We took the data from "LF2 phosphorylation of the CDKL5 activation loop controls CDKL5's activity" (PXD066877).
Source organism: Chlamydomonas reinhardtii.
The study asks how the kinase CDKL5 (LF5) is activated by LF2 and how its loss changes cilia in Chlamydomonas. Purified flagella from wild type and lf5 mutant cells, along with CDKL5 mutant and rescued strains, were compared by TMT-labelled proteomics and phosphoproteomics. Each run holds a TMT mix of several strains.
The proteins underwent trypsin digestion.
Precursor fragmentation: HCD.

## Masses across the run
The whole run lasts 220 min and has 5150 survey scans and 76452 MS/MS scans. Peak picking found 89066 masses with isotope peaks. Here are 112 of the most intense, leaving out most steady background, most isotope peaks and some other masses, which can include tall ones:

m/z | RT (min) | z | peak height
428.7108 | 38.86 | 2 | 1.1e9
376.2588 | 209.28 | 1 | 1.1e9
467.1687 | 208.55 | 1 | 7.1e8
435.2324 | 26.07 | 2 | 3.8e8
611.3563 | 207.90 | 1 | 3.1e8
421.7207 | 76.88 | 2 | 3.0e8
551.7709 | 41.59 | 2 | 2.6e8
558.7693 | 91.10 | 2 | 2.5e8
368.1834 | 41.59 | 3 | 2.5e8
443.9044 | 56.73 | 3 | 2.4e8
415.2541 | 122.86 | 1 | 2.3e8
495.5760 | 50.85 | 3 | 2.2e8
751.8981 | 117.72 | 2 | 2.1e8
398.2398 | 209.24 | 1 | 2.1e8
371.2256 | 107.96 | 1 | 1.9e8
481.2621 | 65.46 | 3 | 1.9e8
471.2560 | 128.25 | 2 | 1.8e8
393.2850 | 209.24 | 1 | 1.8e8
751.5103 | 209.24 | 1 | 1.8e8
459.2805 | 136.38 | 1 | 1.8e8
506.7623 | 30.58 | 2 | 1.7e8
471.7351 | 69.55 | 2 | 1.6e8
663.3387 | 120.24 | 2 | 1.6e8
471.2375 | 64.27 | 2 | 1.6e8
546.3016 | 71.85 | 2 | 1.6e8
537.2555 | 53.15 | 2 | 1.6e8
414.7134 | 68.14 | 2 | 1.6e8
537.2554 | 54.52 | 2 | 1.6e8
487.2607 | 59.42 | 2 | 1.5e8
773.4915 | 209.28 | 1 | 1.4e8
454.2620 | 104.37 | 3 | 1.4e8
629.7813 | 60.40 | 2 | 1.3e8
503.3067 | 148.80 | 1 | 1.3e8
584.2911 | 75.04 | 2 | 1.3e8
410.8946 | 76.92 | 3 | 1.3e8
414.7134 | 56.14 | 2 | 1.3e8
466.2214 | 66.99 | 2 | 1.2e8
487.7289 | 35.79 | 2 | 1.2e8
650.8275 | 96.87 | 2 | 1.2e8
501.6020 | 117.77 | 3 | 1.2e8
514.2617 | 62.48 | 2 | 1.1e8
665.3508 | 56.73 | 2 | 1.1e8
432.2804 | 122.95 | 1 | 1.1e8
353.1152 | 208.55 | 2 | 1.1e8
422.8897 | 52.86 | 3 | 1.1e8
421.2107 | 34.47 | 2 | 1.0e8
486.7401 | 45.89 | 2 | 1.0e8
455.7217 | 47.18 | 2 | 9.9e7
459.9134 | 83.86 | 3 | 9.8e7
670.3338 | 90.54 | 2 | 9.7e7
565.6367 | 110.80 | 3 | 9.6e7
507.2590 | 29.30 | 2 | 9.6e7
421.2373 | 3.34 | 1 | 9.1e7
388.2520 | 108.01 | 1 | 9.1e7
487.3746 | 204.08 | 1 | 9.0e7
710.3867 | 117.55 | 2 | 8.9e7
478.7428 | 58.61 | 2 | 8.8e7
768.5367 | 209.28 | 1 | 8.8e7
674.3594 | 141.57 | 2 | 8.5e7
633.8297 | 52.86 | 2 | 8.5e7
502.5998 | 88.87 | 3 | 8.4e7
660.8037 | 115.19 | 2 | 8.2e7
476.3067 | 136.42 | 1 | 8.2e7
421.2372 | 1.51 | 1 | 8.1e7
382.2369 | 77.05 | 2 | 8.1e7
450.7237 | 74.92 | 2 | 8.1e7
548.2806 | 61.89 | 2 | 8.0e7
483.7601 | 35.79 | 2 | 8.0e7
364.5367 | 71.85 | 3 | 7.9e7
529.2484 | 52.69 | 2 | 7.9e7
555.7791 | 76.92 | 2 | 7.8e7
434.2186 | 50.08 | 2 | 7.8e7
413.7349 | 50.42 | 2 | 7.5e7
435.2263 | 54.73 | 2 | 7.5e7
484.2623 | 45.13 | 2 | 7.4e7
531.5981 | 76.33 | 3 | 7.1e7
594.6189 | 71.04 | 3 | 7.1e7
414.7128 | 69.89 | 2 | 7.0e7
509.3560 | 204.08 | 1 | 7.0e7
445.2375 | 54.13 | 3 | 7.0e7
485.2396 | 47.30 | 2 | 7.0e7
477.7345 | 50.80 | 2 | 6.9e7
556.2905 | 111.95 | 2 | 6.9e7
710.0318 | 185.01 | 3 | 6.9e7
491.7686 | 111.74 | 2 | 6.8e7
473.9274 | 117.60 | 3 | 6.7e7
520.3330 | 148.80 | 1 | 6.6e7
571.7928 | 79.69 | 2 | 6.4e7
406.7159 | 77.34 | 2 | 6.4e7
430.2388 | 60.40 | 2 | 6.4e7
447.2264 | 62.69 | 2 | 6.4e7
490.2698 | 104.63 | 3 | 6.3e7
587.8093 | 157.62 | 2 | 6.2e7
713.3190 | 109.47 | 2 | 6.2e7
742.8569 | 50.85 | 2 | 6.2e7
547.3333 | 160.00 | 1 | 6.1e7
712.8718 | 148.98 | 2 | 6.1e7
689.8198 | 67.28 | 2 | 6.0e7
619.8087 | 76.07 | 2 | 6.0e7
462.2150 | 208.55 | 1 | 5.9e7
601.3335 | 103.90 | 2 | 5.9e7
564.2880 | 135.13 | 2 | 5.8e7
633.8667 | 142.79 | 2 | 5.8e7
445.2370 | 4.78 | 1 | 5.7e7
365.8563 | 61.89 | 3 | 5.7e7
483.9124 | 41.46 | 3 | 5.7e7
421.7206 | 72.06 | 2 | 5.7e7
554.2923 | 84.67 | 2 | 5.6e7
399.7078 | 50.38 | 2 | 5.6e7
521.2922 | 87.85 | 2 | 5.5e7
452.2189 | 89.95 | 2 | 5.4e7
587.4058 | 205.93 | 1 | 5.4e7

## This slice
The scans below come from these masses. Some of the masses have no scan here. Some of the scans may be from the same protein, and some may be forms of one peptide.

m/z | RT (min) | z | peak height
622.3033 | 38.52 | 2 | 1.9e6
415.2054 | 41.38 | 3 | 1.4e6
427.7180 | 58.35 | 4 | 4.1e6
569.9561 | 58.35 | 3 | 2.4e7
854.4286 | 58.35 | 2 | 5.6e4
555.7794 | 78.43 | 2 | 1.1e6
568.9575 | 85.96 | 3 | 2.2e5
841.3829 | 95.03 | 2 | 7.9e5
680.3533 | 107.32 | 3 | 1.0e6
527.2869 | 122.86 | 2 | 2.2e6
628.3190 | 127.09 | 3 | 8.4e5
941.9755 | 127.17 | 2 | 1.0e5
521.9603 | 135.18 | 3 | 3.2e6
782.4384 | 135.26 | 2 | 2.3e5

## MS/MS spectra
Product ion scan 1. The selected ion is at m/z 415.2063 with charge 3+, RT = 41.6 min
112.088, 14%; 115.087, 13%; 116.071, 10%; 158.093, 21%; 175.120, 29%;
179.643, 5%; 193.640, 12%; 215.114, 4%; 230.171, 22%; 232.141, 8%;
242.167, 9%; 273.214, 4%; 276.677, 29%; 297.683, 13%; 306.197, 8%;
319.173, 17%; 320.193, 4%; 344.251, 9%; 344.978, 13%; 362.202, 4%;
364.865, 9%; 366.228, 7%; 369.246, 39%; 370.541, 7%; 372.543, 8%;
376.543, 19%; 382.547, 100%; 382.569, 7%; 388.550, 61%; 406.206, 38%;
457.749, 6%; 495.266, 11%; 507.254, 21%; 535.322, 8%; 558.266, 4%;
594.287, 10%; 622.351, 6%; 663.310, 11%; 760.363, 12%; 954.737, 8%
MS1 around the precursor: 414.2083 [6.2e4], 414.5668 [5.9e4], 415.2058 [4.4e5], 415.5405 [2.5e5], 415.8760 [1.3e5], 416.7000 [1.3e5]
Best hit: (tmt)-RPS(ph)STSSGR
Match probability: 98%
Fragment assignments:
112.088, 14% [imm(R-NH3)]; 115.087, 13% [unassigned]; 116.071, 10% [unassigned]; 158.093, 21% [y1-NH3]; 175.120, 29% [y1];
179.643, 5% [unassigned]; 193.640, 12% [b1²⁺]; 215.114, 4% [y2-NH3]; 230.171, 22% [whole tag]; 232.141, 8% [y2];
242.167, 9% [b2²⁺]; 273.214, 4% [unassigned]; 276.677, 29% [b3-H3PO4²⁺]; 297.683, 13% [unassigned]; 306.197, 8% [unassigned];
319.173, 17% [y3]; 320.193, 4% [b4-H3PO4²⁺]; 344.251, 9% [unassigned]; 344.978, 13% [unassigned]; 362.202, 4% [unassigned];
364.865, 9% [unassigned]; 366.228, 7% [unassigned]; 369.246, 39% [unassigned]; 370.541, 7% [unassigned]; 372.543, 8% [unassigned];
376.543, 19% [unassigned]; 382.547, 100% [precursor-H3PO4³⁺]; 382.569, 7% [unassigned]; 388.550, 61% [unassigned]; 406.206, 38% [y4];
457.749, 6% [b7-H3PO4²⁺]; 495.266, 11% [unassigned]; 507.254, 21% [y5]; 535.322, 8% [unassigned]; 558.266, 4% [unassigned];
594.287, 10% [y6]; 622.351, 6% [unassigned]; 663.310, 11% [y7-H3PO4]; 760.363, 12% [y8-H3PO4]; 954.737, 8% [unassigned]

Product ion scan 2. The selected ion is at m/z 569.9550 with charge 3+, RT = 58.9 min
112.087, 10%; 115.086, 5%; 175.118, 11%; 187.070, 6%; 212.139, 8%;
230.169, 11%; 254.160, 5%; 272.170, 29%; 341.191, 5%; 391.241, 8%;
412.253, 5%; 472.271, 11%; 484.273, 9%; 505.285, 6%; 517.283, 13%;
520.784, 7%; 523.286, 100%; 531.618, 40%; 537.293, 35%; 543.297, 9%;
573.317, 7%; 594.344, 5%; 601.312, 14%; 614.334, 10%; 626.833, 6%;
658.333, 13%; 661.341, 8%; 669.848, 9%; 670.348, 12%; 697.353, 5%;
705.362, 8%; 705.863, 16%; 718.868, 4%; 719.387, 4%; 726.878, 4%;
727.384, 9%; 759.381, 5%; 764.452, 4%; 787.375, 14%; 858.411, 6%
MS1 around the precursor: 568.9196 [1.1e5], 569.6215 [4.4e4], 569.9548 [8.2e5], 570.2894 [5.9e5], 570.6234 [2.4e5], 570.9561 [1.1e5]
Best hit: (tmt)-GAGGEGEAVRRS(ph)PR
Match probability: 99%
Fragment assignments:
112.087, 10% [imm(R-NH3)]; 115.086, 5% [unassigned]; 175.118, 11% [y1]; 187.070, 6% [unassigned]; 212.139, 8% [unassigned];
230.169, 11% [whole tag]; 254.160, 5% [y2-H2O]; 272.170, 29% [y2]; 341.191, 5% [y3-H3PO4]; 391.241, 8% [unassigned];
412.253, 5% [y7-H3PO4²⁺]; 472.271, 11% [b4]; 484.273, 9% [unassigned]; 505.285, 6% [y9-H3PO4²⁺]; 517.283, 13% [unassigned];
520.784, 7% [unassigned]; 523.286, 100% [unassigned]; 531.618, 40% [unassigned]; 537.293, 35% [precursor-H3PO4³⁺]; 543.297, 9% [unassigned];
573.317, 7% [a5]; 594.344, 5% [unassigned]; 601.312, 14% [b5]; 614.334, 10% [unassigned]; 626.833, 6% [b11-NH3²⁺];
658.333, 13% [b6]; 661.341, 8% [unassigned]; 669.848, 9% [b12-H3PO4²⁺]; 670.348, 12% [b12-H3PO4²⁺ M+1]; 697.353, 5% [unassigned];
705.362, 8% [unassigned]; 705.863, 16% [unassigned]; 718.868, 4% [unassigned]; 719.387, 4% [unassigned]; 726.878, 4% [unassigned];
727.384, 9% [unassigned]; 759.381, 5% [a7]; 764.452, 4% [unassigned]; 787.375, 14% [b7]; 858.411, 6% [b8]

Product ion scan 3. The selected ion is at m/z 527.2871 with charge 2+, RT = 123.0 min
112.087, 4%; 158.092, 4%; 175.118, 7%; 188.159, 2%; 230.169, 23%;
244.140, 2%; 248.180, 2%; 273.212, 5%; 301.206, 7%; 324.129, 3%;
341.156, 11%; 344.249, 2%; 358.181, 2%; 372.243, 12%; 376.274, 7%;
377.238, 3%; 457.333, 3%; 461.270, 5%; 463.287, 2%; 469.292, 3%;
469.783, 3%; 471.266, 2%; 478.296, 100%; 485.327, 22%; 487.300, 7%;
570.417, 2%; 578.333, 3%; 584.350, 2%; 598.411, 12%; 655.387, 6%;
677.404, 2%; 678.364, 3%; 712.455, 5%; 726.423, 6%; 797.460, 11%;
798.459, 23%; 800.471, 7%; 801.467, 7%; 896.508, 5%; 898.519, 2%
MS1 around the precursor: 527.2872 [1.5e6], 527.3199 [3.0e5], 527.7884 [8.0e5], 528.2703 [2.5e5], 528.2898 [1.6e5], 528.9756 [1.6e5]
Best hit: (tmt)-AALLNS(ph)R
Match probability: 90%
Fragment assignments:
112.087, 4% [imm(R-NH3)]; 158.092, 4% [y1-NH3]; 175.118, 7% [y1]; 188.159, 2% [unassigned]; 230.169, 23% [whole tag];
244.140, 2% [y2-H3PO4]; 248.180, 2% [unassigned]; 273.212, 5% [a1]; 301.206, 7% [b1]; 324.129, 3% [unassigned];
341.156, 11% [unassigned]; 344.249, 2% [a2]; 358.181, 2% [y3-H3PO4]; 372.243, 12% [b2]; 376.274, 7% [unassigned];
377.238, 3% [unassigned]; 457.333, 3% [a3]; 461.270, 5% [unassigned]; 463.287, 2% [unassigned]; 469.292, 3% [unassigned];
469.783, 3% [unassigned]; 471.266, 2% [y4-H3PO4]; 478.296, 100% [precursor-H3PO4²⁺]; 485.327, 22% [b3]; 487.300, 7% [unassigned];
570.417, 2% [a4]; 578.333, 3% [unassigned]; 584.350, 2% [y5-H3PO4]; 598.411, 12% [b4]; 655.387, 6% [y6-H3PO4];
677.404, 2% [unassigned]; 678.364, 3% [unassigned]; 712.455, 5% [b5]; 726.423, 6% [unassigned]; 797.460, 11% [unassigned];
798.459, 23% [unassigned]; 800.471, 7% [unassigned]; 801.467, 7% [unassigned]; 896.508, 5% [unassigned]; 898.519, 2% [unassigned]

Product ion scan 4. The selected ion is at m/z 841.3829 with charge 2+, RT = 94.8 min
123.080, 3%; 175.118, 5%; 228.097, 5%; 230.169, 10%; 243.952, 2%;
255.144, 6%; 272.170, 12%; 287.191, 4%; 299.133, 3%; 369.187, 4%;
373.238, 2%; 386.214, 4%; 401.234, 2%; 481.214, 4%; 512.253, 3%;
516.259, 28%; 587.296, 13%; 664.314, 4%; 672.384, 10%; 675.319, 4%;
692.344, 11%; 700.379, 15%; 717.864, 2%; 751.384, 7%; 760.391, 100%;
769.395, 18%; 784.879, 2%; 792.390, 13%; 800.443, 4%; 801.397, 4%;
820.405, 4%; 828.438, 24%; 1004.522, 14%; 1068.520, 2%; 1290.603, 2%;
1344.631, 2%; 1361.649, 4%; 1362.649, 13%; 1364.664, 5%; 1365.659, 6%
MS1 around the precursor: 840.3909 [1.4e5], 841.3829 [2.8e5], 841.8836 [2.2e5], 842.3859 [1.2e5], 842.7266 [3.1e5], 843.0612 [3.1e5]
Best hit: (tmt)-GNDAIQPM(ox)GS(ph)NPR
Match probability: 99%
Fragment assignments:
123.080, 3% [unassigned]; 175.118, 5% [y1]; 228.097, 5% [unassigned]; 230.169, 10% [whole tag]; 243.952, 2% [unassigned];
255.144, 6% [y2-NH3]; 272.170, 12% [y2]; 287.191, 4% [b1]; 299.133, 3% [unassigned]; 369.187, 4% [y3-NH3];
373.238, 2% [a2]; 386.214, 4% [y3]; 401.234, 2% [b2]; 481.214, 4% [unassigned]; 512.253, 3% [y5-H3PO4];
516.259, 28% [b3]; 587.296, 13% [b4]; 664.314, 4% [unassigned]; 672.384, 10% [a5]; 675.319, 4% [unassigned];
692.344, 11% [unassigned]; 700.379, 15% [b5]; 717.864, 2% [unassigned]; 751.384, 7% [unassigned]; 760.391, 100% [unassigned];
769.395, 18% [unassigned]; 784.879, 2% [unassigned]; 792.390, 13% [precursor-H3PO4²⁺]; 800.443, 4% [a6]; 801.397, 4% [unassigned];
820.405, 4% [unassigned]; 828.438, 24% [b6]; 1004.522, 14% [unassigned]; 1068.520, 2% [y10-H3PO4]; 1290.603, 2% [unassigned];
1344.631, 2% [unassigned]; 1361.649, 4% [unassigned]; 1362.649, 13% [unassigned]; 1364.664, 5% [unassigned]; 1365.659, 6% [unassigned]

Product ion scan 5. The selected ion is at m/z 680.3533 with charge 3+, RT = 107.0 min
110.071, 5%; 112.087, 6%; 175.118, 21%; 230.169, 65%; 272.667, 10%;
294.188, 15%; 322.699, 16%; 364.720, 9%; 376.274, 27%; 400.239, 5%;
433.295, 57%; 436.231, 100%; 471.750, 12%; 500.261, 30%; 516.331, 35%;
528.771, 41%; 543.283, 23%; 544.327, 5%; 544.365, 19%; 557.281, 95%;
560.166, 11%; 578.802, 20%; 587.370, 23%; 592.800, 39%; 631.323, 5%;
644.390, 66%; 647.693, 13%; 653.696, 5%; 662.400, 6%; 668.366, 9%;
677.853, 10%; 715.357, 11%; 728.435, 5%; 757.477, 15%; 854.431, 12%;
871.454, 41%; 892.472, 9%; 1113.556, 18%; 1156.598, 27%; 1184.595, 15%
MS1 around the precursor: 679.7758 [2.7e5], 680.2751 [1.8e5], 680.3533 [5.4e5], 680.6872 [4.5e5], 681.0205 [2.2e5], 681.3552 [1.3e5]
Best hit: (tmt)-RGGAGGADAGGGALGAT(ph)GK(tmt)
Match probability: 99%
Fragment assignments:
110.071, 5% [unassigned]; 112.087, 6% [imm(R-NH3)]; 175.118, 21% [unassigned]; 230.169, 65% [whole tag]; 272.667, 10% [unassigned];
294.188, 15% [y4-H3PO4²⁺]; 322.699, 16% [y5-H3PO4²⁺]; 364.720, 9% [unassigned]; 376.274, 27% [y1]; 400.239, 5% [unassigned];
433.295, 57% [y2]; 436.231, 100% [b8²⁺]; 471.750, 12% [b9²⁺]; 500.261, 30% [b10²⁺]; 516.331, 35% [y3-H3PO4];
528.771, 41% [b11²⁺]; 543.283, 23% [unassigned]; 544.327, 5% [unassigned]; 544.365, 19% [unassigned]; 557.281, 95% [b12²⁺];
560.166, 11% [unassigned]; 578.802, 20% [unassigned]; 587.370, 23% [y4-H3PO4]; 592.800, 39% [b13²⁺]; 631.323, 5% [unassigned];
644.390, 66% [y5-H3PO4]; 647.693, 13% [precursor-H3PO4³⁺]; 653.696, 5% [unassigned]; 662.400, 6% [unassigned]; 668.366, 9% [b6-NH3];
677.853, 10% [b15²⁺]; 715.357, 11% [unassigned]; 728.435, 5% [unassigned]; 757.477, 15% [y6-H3PO4]; 854.431, 12% [b8-NH3];
871.454, 41% [b8]; 892.472, 9% [unassigned]; 1113.556, 18% [b12]; 1156.598, 27% [a13]; 1184.595, 15% [b13]

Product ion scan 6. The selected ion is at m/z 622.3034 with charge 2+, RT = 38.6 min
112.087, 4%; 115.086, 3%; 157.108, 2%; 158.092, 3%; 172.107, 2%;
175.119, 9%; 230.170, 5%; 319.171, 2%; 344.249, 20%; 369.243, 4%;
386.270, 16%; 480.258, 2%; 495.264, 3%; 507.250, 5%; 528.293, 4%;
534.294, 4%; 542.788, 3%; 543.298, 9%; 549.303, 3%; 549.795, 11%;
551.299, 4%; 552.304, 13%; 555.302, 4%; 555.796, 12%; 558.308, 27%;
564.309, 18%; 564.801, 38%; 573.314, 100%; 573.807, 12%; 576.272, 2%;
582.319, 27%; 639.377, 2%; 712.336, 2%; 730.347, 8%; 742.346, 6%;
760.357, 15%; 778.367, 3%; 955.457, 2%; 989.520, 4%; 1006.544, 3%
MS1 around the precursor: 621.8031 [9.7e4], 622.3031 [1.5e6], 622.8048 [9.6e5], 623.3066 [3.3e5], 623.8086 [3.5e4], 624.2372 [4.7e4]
Same neutral mass as scan 1, at another charge, but 3 min earlier. A modification may sit on another residue here, which would move the fragments between the two sites. Shared peaks include scan 1's y1, y3 and y5.
Best hit: (tmt)-RPSS(ph)TSSGR
Match probability: 80%
Lower-ranked matches: (tmt)-RPS(ph)STSSGR (15%)
Same sequence; the site is what is uncertain.
Fragment assignments (top candidate):
112.087, 4% [imm(R-NH3)]; 115.086, 3% [unassigned]; 157.108, 2% [y1-H2O]; 158.092, 3% [y1-NH3]; 172.107, 2% [unassigned];
175.119, 9% [y1]; 230.170, 5% [whole tag]; 319.171, 2% [y3]; 344.249, 20% [unassigned]; 369.243, 4% [unassigned];
386.270, 16% [b1]; 480.258, 2% [unassigned]; 495.264, 3% [unassigned]; 507.250, 5% [y5]; 528.293, 4% [unassigned];
534.294, 4% [unassigned]; 542.788, 3% [unassigned]; 543.298, 9% [unassigned]; 549.303, 3% [unassigned]; 549.795, 11% [unassigned];
551.299, 4% [unassigned]; 552.304, 13% [unassigned]; 555.302, 4% [unassigned]; 555.796, 12% [unassigned]; 558.308, 27% [unassigned];
564.309, 18% [unassigned]; 564.801, 38% [unassigned]; 573.314, 100% [precursor-H3PO4²⁺]; 573.807, 12% [unassigned]; 576.272, 2% [y6-H3PO4];
582.319, 27% [unassigned]; 639.377, 2% [b4-H3PO4]; 712.336, 2% [unassigned]; 730.347, 8% [unassigned]; 742.346, 6% [unassigned];
760.357, 15% [y8-H3PO4]; 778.367, 3% [unassigned]; 955.457, 2% [unassigned]; 989.520, 4% [unassigned]; 1006.544, 3% [unassigned]

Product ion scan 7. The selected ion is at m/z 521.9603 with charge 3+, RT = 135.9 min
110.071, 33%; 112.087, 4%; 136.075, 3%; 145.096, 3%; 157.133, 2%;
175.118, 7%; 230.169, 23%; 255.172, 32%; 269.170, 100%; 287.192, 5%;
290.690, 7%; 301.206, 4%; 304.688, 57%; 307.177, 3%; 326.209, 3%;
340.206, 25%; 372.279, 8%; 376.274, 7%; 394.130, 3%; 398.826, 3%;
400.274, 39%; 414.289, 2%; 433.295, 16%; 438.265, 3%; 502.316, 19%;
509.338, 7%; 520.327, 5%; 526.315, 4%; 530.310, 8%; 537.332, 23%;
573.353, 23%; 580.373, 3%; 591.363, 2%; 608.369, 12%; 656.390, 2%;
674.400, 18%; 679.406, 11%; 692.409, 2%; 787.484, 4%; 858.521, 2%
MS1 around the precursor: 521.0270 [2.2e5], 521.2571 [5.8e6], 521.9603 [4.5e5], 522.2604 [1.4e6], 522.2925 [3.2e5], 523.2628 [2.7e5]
Best hit: (tmt)-GLHAALT(ph)ASGK(tmt)
Match probability: 95%
Fragment assignments:
110.071, 33% [imm(H)]; 112.087, 4% [unassigned]; 136.075, 3% [unassigned]; 145.096, 3% [unassigned]; 157.133, 2% [unassigned];
175.118, 7% [unassigned]; 230.169, 23% [whole tag]; 255.172, 32% [unassigned]; 269.170, 100% [b3²⁺]; 287.192, 5% [b1];
290.690, 7% [unassigned]; 301.206, 4% [unassigned]; 304.688, 57% [b4²⁺]; 307.177, 3% [unassigned]; 326.209, 3% [unassigned];
340.206, 25% [b5²⁺]; 372.279, 8% [a2]; 376.274, 7% [y1]; 394.130, 3% [unassigned]; 398.826, 3% [unassigned];
400.274, 39% [b2]; 414.289, 2% [unassigned]; 433.295, 16% [y2]; 438.265, 3% [b7-H3PO4²⁺]; 502.316, 19% [y3-H2O];
509.338, 7% [a3]; 520.327, 5% [y3]; 526.315, 4% [unassigned]; 530.310, 8% [unassigned]; 537.332, 23% [b3];
573.353, 23% [y4-H2O]; 580.373, 3% [a4]; 591.363, 2% [y4]; 608.369, 12% [b4]; 656.390, 2% [unassigned];
674.400, 18% [y5-H3PO4]; 679.406, 11% [b5]; 692.409, 2% [unassigned]; 787.484, 4% [y6-H3PO4]; 858.521, 2% [y7-H3PO4]

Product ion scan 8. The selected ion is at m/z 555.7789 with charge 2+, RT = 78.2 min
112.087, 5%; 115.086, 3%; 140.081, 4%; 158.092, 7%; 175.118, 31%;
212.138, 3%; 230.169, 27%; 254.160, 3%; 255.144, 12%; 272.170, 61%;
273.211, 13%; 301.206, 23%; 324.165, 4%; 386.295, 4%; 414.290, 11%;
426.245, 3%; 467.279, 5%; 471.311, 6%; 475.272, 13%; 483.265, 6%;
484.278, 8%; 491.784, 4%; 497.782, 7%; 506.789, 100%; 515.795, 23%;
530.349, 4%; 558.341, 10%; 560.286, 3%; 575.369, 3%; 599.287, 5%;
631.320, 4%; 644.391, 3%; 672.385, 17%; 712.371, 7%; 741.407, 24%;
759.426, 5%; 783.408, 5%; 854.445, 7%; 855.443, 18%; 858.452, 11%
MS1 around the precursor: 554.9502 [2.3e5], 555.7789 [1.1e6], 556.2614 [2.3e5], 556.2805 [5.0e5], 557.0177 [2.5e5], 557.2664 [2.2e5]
Best hit: (tmt)-AIGSNS(ph)PR
Match probability: 99%
Fragment assignments:
112.087, 5% [imm(R-NH3)]; 115.086, 3% [unassigned]; 140.081, 4% [unassigned]; 158.092, 7% [y1-NH3]; 175.118, 31% [y1];
212.138, 3% [unassigned]; 230.169, 27% [whole tag]; 254.160, 3% [y2-H2O]; 255.144, 12% [y2-NH3]; 272.170, 61% [y2];
273.211, 13% [a1]; 301.206, 23% [b1]; 324.165, 4% [unassigned]; 386.295, 4% [a2]; 414.290, 11% [b2];
426.245, 3% [unassigned]; 467.279, 5% [unassigned]; 471.311, 6% [b3]; 475.272, 13% [unassigned]; 483.265, 6% [unassigned];
484.278, 8% [unassigned]; 491.784, 4% [unassigned]; 497.782, 7% [unassigned]; 506.789, 100% [precursor-H3PO4²⁺]; 515.795, 23% [unassigned];
530.349, 4% [a4]; 558.341, 10% [b4]; 560.286, 3% [unassigned]; 575.369, 3% [unassigned]; 599.287, 5% [y6-H3PO4];
631.320, 4% [unassigned]; 644.391, 3% [a5]; 672.385, 17% [b5]; 712.371, 7% [y7-H3PO4]; 741.407, 24% [b6-H3PO4];
759.426, 5% [unassigned]; 783.408, 5% [unassigned]; 854.445, 7% [unassigned]; 855.443, 18% [unassigned]; 858.452, 11% [unassigned]

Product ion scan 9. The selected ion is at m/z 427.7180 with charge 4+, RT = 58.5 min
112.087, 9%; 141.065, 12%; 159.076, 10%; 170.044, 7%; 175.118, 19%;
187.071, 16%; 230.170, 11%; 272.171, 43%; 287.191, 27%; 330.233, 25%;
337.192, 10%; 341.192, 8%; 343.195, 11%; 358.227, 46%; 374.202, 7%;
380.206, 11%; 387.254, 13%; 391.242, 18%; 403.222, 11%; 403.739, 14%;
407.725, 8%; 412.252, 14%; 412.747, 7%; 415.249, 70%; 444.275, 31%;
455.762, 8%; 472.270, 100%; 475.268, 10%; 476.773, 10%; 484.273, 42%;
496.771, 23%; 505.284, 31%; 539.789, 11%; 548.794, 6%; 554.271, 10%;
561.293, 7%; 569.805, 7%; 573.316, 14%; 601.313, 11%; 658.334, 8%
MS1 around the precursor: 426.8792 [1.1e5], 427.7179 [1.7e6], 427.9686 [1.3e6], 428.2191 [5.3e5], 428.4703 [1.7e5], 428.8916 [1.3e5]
The same neutral mass as scan 2, in a different charge state and at about the same time. Shared peaks include scan 2's b4, b5, b6, y1 and y2.
Best hit: (tmt)-GAGGEGEAVRRS(ph)PR
Match probability: 99%
Fragment assignments:
112.087, 9% [imm(R-NH3)]; 141.065, 12% [unassigned]; 159.076, 10% [int GE-CO]; 170.044, 7% [unassigned]; 175.118, 19% [y1];
187.071, 16% [int GE]; 230.170, 11% [whole tag]; 272.171, 43% [y2]; 287.191, 27% [b1]; 330.233, 25% [a2];
337.192, 10% [unassigned]; 341.192, 8% [y3-H3PO4]; 343.195, 11% [unassigned]; 358.227, 46% [b2]; 374.202, 7% [unassigned];
380.206, 11% [unassigned]; 387.254, 13% [a3]; 391.242, 18% [unassigned]; 403.222, 11% [precursor-H3PO4⁴⁺]; 403.739, 14% [unassigned];
407.725, 8% [unassigned]; 412.252, 14% [y7-H3PO4²⁺]; 412.747, 7% [unassigned]; 415.249, 70% [b3]; 444.275, 31% [a4];
455.762, 8% [unassigned]; 472.270, 100% [b4]; 475.268, 10% [unassigned]; 476.773, 10% [y8-H3PO4²⁺]; 484.273, 42% [unassigned];
496.771, 23% [unassigned]; 505.284, 31% [y9-H3PO4²⁺]; 539.789, 11% [unassigned]; 548.794, 6% [unassigned]; 554.271, 10% [y9²⁺];
561.293, 7% [unassigned]; 569.805, 7% [y10-H3PO4²⁺]; 573.316, 14% [a5]; 601.313, 11% [b5]; 658.334, 8% [b6]

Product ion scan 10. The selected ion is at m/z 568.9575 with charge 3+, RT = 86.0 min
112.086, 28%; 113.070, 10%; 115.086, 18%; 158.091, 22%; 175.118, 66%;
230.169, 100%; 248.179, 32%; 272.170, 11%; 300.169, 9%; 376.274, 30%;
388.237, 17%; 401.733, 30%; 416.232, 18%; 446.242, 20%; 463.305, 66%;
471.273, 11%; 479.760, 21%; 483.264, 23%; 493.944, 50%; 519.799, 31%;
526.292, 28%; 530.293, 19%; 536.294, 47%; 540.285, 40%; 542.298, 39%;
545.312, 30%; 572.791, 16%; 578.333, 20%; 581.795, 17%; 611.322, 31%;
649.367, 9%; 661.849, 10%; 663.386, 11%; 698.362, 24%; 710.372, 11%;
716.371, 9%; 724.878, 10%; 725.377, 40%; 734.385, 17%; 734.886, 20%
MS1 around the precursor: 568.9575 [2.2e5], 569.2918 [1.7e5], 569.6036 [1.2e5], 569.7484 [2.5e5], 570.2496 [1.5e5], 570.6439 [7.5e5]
Best hit: (tmt)-ESVTRSS(ph)ADSK(tmt)
Match probability: 60%
Lower-ranked matches: (tmt)-ESVTRS(ph)SADSK(tmt) (35%)
Same sequence; the site is what is uncertain.
Fragment assignments (top candidate):
112.086, 28% [imm(R-NH3)]; 113.070, 10% [unassigned]; 115.086, 18% [unassigned]; 158.091, 22% [unassigned]; 175.118, 66% [unassigned];
230.169, 100% [whole tag]; 248.179, 32% [unassigned]; 272.170, 11% [unassigned]; 300.169, 9% [unassigned]; 376.274, 30% [y1];
388.237, 17% [unassigned]; 401.733, 30% [b5²⁺]; 416.232, 18% [unassigned]; 446.242, 20% [b2]; 463.305, 66% [y2];
471.273, 11% [unassigned]; 479.760, 21% [b7-H3PO4²⁺]; 483.264, 23% [unassigned]; 493.944, 50% [unassigned]; 519.799, 31% [unassigned];
526.292, 28% [unassigned]; 530.293, 19% [unassigned]; 536.294, 47% [precursor-H3PO4³⁺]; 540.285, 40% [unassigned]; 542.298, 39% [unassigned];
545.312, 30% [b3]; 572.791, 16% [b9-H3PO4²⁺]; 578.333, 20% [y3]; 581.795, 17% [unassigned]; 611.322, 31% [unassigned];
649.367, 9% [y4]; 661.849, 10% [unassigned]; 663.386, 11% [unassigned]; 698.362, 24% [unassigned]; 710.372, 11% [unassigned];
716.371, 9% [unassigned]; 724.878, 10% [unassigned]; 725.377, 40% [unassigned]; 734.385, 17% [unassigned]; 734.886, 20% [unassigned]

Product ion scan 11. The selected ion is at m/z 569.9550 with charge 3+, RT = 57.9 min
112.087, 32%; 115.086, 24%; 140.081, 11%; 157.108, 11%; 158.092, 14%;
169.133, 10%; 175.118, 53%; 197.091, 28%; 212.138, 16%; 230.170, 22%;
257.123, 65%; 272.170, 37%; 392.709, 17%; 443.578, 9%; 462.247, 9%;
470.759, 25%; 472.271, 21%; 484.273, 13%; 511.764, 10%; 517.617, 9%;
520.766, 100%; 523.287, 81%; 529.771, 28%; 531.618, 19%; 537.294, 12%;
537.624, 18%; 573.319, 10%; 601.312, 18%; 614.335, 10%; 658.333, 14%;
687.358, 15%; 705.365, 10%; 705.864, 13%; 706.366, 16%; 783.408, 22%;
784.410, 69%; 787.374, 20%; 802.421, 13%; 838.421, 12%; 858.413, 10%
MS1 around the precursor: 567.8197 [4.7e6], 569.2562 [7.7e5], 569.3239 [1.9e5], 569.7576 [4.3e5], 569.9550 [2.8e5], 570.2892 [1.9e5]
Same precursor as scan 2. The peaks in common include scan 2's b4, b5, b6, b7, b8, y1 and y2.
Best hit: (tmt)-GAGGEGEAVRRS(ph)PR
Match probability: 99%
Fragment assignments:
112.087, 32% [imm(R-NH3)]; 115.086, 24% [unassigned]; 140.081, 11% [unassigned]; 157.108, 11% [y1-H2O]; 158.092, 14% [y1-NH3];
169.133, 10% [unassigned]; 175.118, 53% [y1]; 197.091, 28% [unassigned]; 212.138, 16% [unassigned]; 230.170, 22% [whole tag];
257.123, 65% [unassigned]; 272.170, 37% [y2]; 392.709, 17% [unassigned]; 443.578, 9% [unassigned]; 462.247, 9% [unassigned];
470.759, 25% [unassigned]; 472.271, 21% [b4]; 484.273, 13% [unassigned]; 511.764, 10% [unassigned]; 517.617, 9% [unassigned];
520.766, 100% [unassigned]; 523.287, 81% [unassigned]; 529.771, 28% [unassigned]; 531.618, 19% [unassigned]; 537.294, 12% [precursor-H3PO4³⁺];
537.624, 18% [precursor-H3PO4³⁺ M+1]; 573.319, 10% [a5]; 601.312, 18% [b5]; 614.335, 10% [unassigned]; 658.333, 14% [b6];
687.358, 15% [unassigned]; 705.365, 10% [unassigned]; 705.864, 13% [unassigned]; 706.366, 16% [unassigned]; 783.408, 22% [unassigned];
784.410, 69% [unassigned]; 787.374, 20% [b7]; 802.421, 13% [unassigned]; 838.421, 12% [unassigned]; 858.413, 10% [b8]

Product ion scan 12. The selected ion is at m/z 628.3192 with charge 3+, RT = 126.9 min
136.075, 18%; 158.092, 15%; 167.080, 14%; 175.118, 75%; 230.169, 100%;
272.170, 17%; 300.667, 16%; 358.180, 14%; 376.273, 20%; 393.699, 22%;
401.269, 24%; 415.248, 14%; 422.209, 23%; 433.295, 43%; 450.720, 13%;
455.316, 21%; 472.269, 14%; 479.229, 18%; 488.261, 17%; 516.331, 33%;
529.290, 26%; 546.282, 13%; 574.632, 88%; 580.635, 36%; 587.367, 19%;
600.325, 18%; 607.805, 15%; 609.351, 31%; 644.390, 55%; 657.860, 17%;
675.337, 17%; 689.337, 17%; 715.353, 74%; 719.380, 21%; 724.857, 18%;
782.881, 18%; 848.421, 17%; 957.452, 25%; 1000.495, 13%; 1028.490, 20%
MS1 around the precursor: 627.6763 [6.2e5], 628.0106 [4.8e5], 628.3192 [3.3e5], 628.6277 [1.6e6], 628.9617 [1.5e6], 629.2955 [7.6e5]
Relative to scan 5, the neutral mass is about 156.10 Da lighter. Recurring here: that scan's y1 and y2. Moved by the same mass: that scan's b8 to 715.353 (b7 here), b12 to 957.452 (b11 here), b13 to 1028.490 (b12 here).
Best hit: (tmt)-GGAGGADAGGGALGAT(ph)GK(tmt)
Match probability: 99%
Fragment assignments:
136.075, 18% [unassigned]; 158.092, 15% [unassigned]; 167.080, 14% [unassigned]; 175.118, 75% [unassigned]; 230.169, 100% [whole tag];
272.170, 17% [unassigned]; 300.667, 16% [unassigned]; 358.180, 14% [unassigned]; 376.273, 20% [y1]; 393.699, 22% [unassigned];
401.269, 24% [unassigned]; 415.248, 14% [b3]; 422.209, 23% [unassigned]; 433.295, 43% [y2]; 450.720, 13% [unassigned];
455.316, 21% [unassigned]; 472.269, 14% [b4]; 479.229, 18% [unassigned]; 488.261, 17% [unassigned]; 516.331, 33% [y3-H3PO4];
529.290, 26% [b5]; 546.282, 13% [unassigned]; 574.632, 88% [unassigned]; 580.635, 36% [unassigned]; 587.367, 19% [y4-H3PO4];
600.325, 18% [b6]; 607.805, 15% [unassigned]; 609.351, 31% [unassigned]; 644.390, 55% [y5-H3PO4]; 657.860, 17% [unassigned];
675.337, 17% [unassigned]; 689.337, 17% [unassigned]; 715.353, 74% [b7]; 719.380, 21% [unassigned]; 724.857, 18% [unassigned];
782.881, 18% [unassigned]; 848.421, 17% [unassigned]; 957.452, 25% [b11]; 1000.495, 13% [a12]; 1028.490, 20% [b12]

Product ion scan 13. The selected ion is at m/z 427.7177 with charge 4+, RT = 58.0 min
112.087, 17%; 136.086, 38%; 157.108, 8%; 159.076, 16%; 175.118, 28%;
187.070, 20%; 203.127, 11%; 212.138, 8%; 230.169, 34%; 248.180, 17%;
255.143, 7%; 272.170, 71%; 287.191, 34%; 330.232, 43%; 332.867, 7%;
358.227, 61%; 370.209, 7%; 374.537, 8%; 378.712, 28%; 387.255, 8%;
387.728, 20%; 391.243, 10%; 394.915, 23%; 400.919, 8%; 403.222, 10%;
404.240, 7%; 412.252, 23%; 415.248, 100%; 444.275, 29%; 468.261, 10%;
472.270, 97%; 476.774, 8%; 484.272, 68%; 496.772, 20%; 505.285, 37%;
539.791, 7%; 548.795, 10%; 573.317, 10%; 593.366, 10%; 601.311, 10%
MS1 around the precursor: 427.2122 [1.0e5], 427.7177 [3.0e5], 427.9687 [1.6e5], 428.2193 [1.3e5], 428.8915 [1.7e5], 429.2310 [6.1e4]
The same precursor as scan 9. The peaks in common include scan 9's b1, b2, b3, b4, b5, y1 and y2.
Best hit: (tmt)-GAGGEGEAVRRS(ph)PR
Match probability: 99%
Fragment assignments:
112.087, 17% [imm(R-NH3)]; 136.086, 38% [unassigned]; 157.108, 8% [y1-H2O]; 159.076, 16% [int GE-CO]; 175.118, 28% [y1];
187.070, 20% [int GE]; 203.127, 11% [unassigned]; 212.138, 8% [unassigned]; 230.169, 34% [whole tag]; 248.180, 17% [unassigned];
255.143, 7% [y2-NH3]; 272.170, 71% [y2]; 287.191, 34% [b1]; 330.232, 43% [a2]; 332.867, 7% [unassigned];
358.227, 61% [b2]; 370.209, 7% [unassigned]; 374.537, 8% [unassigned]; 378.712, 28% [unassigned]; 387.255, 8% [a3];
387.728, 20% [unassigned]; 391.243, 10% [unassigned]; 394.915, 23% [unassigned]; 400.919, 8% [unassigned]; 403.222, 10% [precursor-H3PO4⁴⁺];
404.240, 7% [unassigned]; 412.252, 23% [y7-H3PO4²⁺]; 415.248, 100% [b3]; 444.275, 29% [a4]; 468.261, 10% [unassigned];
472.270, 97% [b4]; 476.774, 8% [y8-H3PO4²⁺]; 484.272, 68% [unassigned]; 496.772, 20% [unassigned]; 505.285, 37% [y9-H3PO4²⁺];
539.791, 7% [unassigned]; 548.795, 10% [unassigned]; 573.317, 10% [a5]; 593.366, 10% [unassigned]; 601.311, 10% [b5]

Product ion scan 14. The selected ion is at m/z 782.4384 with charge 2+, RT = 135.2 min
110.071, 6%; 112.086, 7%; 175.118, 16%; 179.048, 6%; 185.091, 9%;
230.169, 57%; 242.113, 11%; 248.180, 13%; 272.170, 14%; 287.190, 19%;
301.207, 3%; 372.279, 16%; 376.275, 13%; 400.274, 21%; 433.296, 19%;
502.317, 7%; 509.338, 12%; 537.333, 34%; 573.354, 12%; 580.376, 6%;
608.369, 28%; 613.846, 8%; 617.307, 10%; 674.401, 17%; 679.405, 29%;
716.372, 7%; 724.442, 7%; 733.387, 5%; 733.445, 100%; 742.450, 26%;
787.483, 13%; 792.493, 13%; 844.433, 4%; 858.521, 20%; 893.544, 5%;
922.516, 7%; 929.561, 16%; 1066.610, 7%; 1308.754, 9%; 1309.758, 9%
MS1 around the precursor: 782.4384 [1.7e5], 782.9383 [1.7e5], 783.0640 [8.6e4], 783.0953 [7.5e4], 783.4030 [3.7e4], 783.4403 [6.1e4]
The same neutral mass as scan 7, in a different charge state. A modification may sit on another residue here, which would move the fragments between the two sites. The peaks in common include scan 7's b1, b2, b3, b4, b5, y1 and y2.
Best hit: (tmt)-GLHAALTAS(ph)GK(tmt)
Match probability: 99%
Fragment assignments:
110.071, 6% [imm(H)]; 112.086, 7% [unassigned]; 175.118, 16% [unassigned]; 179.048, 6% [unassigned]; 185.091, 9% [unassigned];
230.169, 57% [whole tag]; 242.113, 11% [unassigned]; 248.180, 13% [unassigned]; 272.170, 14% [unassigned]; 287.190, 19% [b1];
301.207, 3% [unassigned]; 372.279, 16% [a2]; 376.275, 13% [y1]; 400.274, 21% [b2]; 433.296, 19% [y2];
502.317, 7% [y3-H3PO4]; 509.338, 12% [a3]; 537.333, 34% [b3]; 573.354, 12% [y4-H3PO4]; 580.376, 6% [a4];
608.369, 28% [b4]; 613.846, 8% [unassigned]; 617.307, 10% [unassigned]; 674.401, 17% [y5-H3PO4]; 679.405, 29% [b5];
716.372, 7% [unassigned]; 724.442, 7% [unassigned]; 733.387, 5% [unassigned]; 733.445, 100% [precursor-H3PO4²⁺]; 742.450, 26% [unassigned];
787.483, 13% [y6-H3PO4]; 792.493, 13% [b6]; 844.433, 4% [unassigned]; 858.521, 20% [y7-H3PO4]; 893.544, 5% [b7];
922.516, 7% [unassigned]; 929.561, 16% [y8-H3PO4]; 1066.610, 7% [y9-H3PO4]; 1308.754, 9% [unassigned]; 1309.758, 9% [unassigned]

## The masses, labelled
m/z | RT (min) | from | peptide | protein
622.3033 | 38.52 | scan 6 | (tmt)-RPSS(ph)TSSGR (site uncertain) | Uncharacterized protein (A0A2K3CT72)
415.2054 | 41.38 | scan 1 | (tmt)-RPS(ph)STSSGR | Uncharacterized protein (A0A2K3CT72)
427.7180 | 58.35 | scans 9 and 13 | (tmt)-GAGGEGEAVRRS(ph)PR | Uncharacterized protein (A0A2K3CT72)
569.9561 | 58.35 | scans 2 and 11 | (tmt)-GAGGEGEAVRRS(ph)PR | Uncharacterized protein (A0A2K3CT72)
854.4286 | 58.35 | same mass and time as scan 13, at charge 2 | (tmt)-GAGGEGEAVRRS(ph)PR | Uncharacterized protein (A0A2K3CT72)
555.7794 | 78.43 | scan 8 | (tmt)-AIGSNS(ph)PR | Uncharacterized protein (A0A2K3CT72)
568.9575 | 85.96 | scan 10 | (tmt)-ESVTRSS(ph)ADSK(tmt) (site uncertain) | Uncharacterized protein (A0A2K3CT72)
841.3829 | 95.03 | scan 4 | (tmt)-GNDAIQPM(ox)GS(ph)NPR | Uncharacterized protein (A0A2K3CQJ3)
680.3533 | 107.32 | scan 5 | (tmt)-RGGAGGADAGGGALGAT(ph)GK(tmt) | Uncharacterized protein (A0A2K3D452)
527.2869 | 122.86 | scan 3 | (tmt)-AALLNS(ph)R | Uncharacterized protein (A0A2K3CT72)
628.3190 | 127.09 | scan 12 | (tmt)-GGAGGADAGGGALGAT(ph)GK(tmt) | Uncharacterized protein (A0A2K3D452)
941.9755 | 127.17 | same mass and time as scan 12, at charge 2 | (tmt)-GGAGGADAGGGALGAT(ph)GK(tmt) | Uncharacterized protein (A0A2K3D452)
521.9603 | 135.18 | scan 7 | (tmt)-GLHAALT(ph)ASGK(tmt) | Uncharacterized protein (A0A2K3CT72)
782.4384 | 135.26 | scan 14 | (tmt)-GLHAALTAS(ph)GK(tmt) | Uncharacterized protein (A0A2K3CT72)

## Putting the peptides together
- Scans 1, 2, 3, 6, 7, 8, 9, 10, 11, 13 and 14: 6 peptides of Uncharacterized protein (CHLRE_16g656200v5, A0A2K3CT72). These scans cover residues 250-263, 913-921, 1081-1087, 1185-1192, 1281-1291 and 1531-1541 of its 1546 residues.
- Scans 5 and 12: 2 peptides of Uncharacterized protein (CHLRE_12g522150v5, A0A2K3D452). These scans cover residues 373-391 of its 571 residues.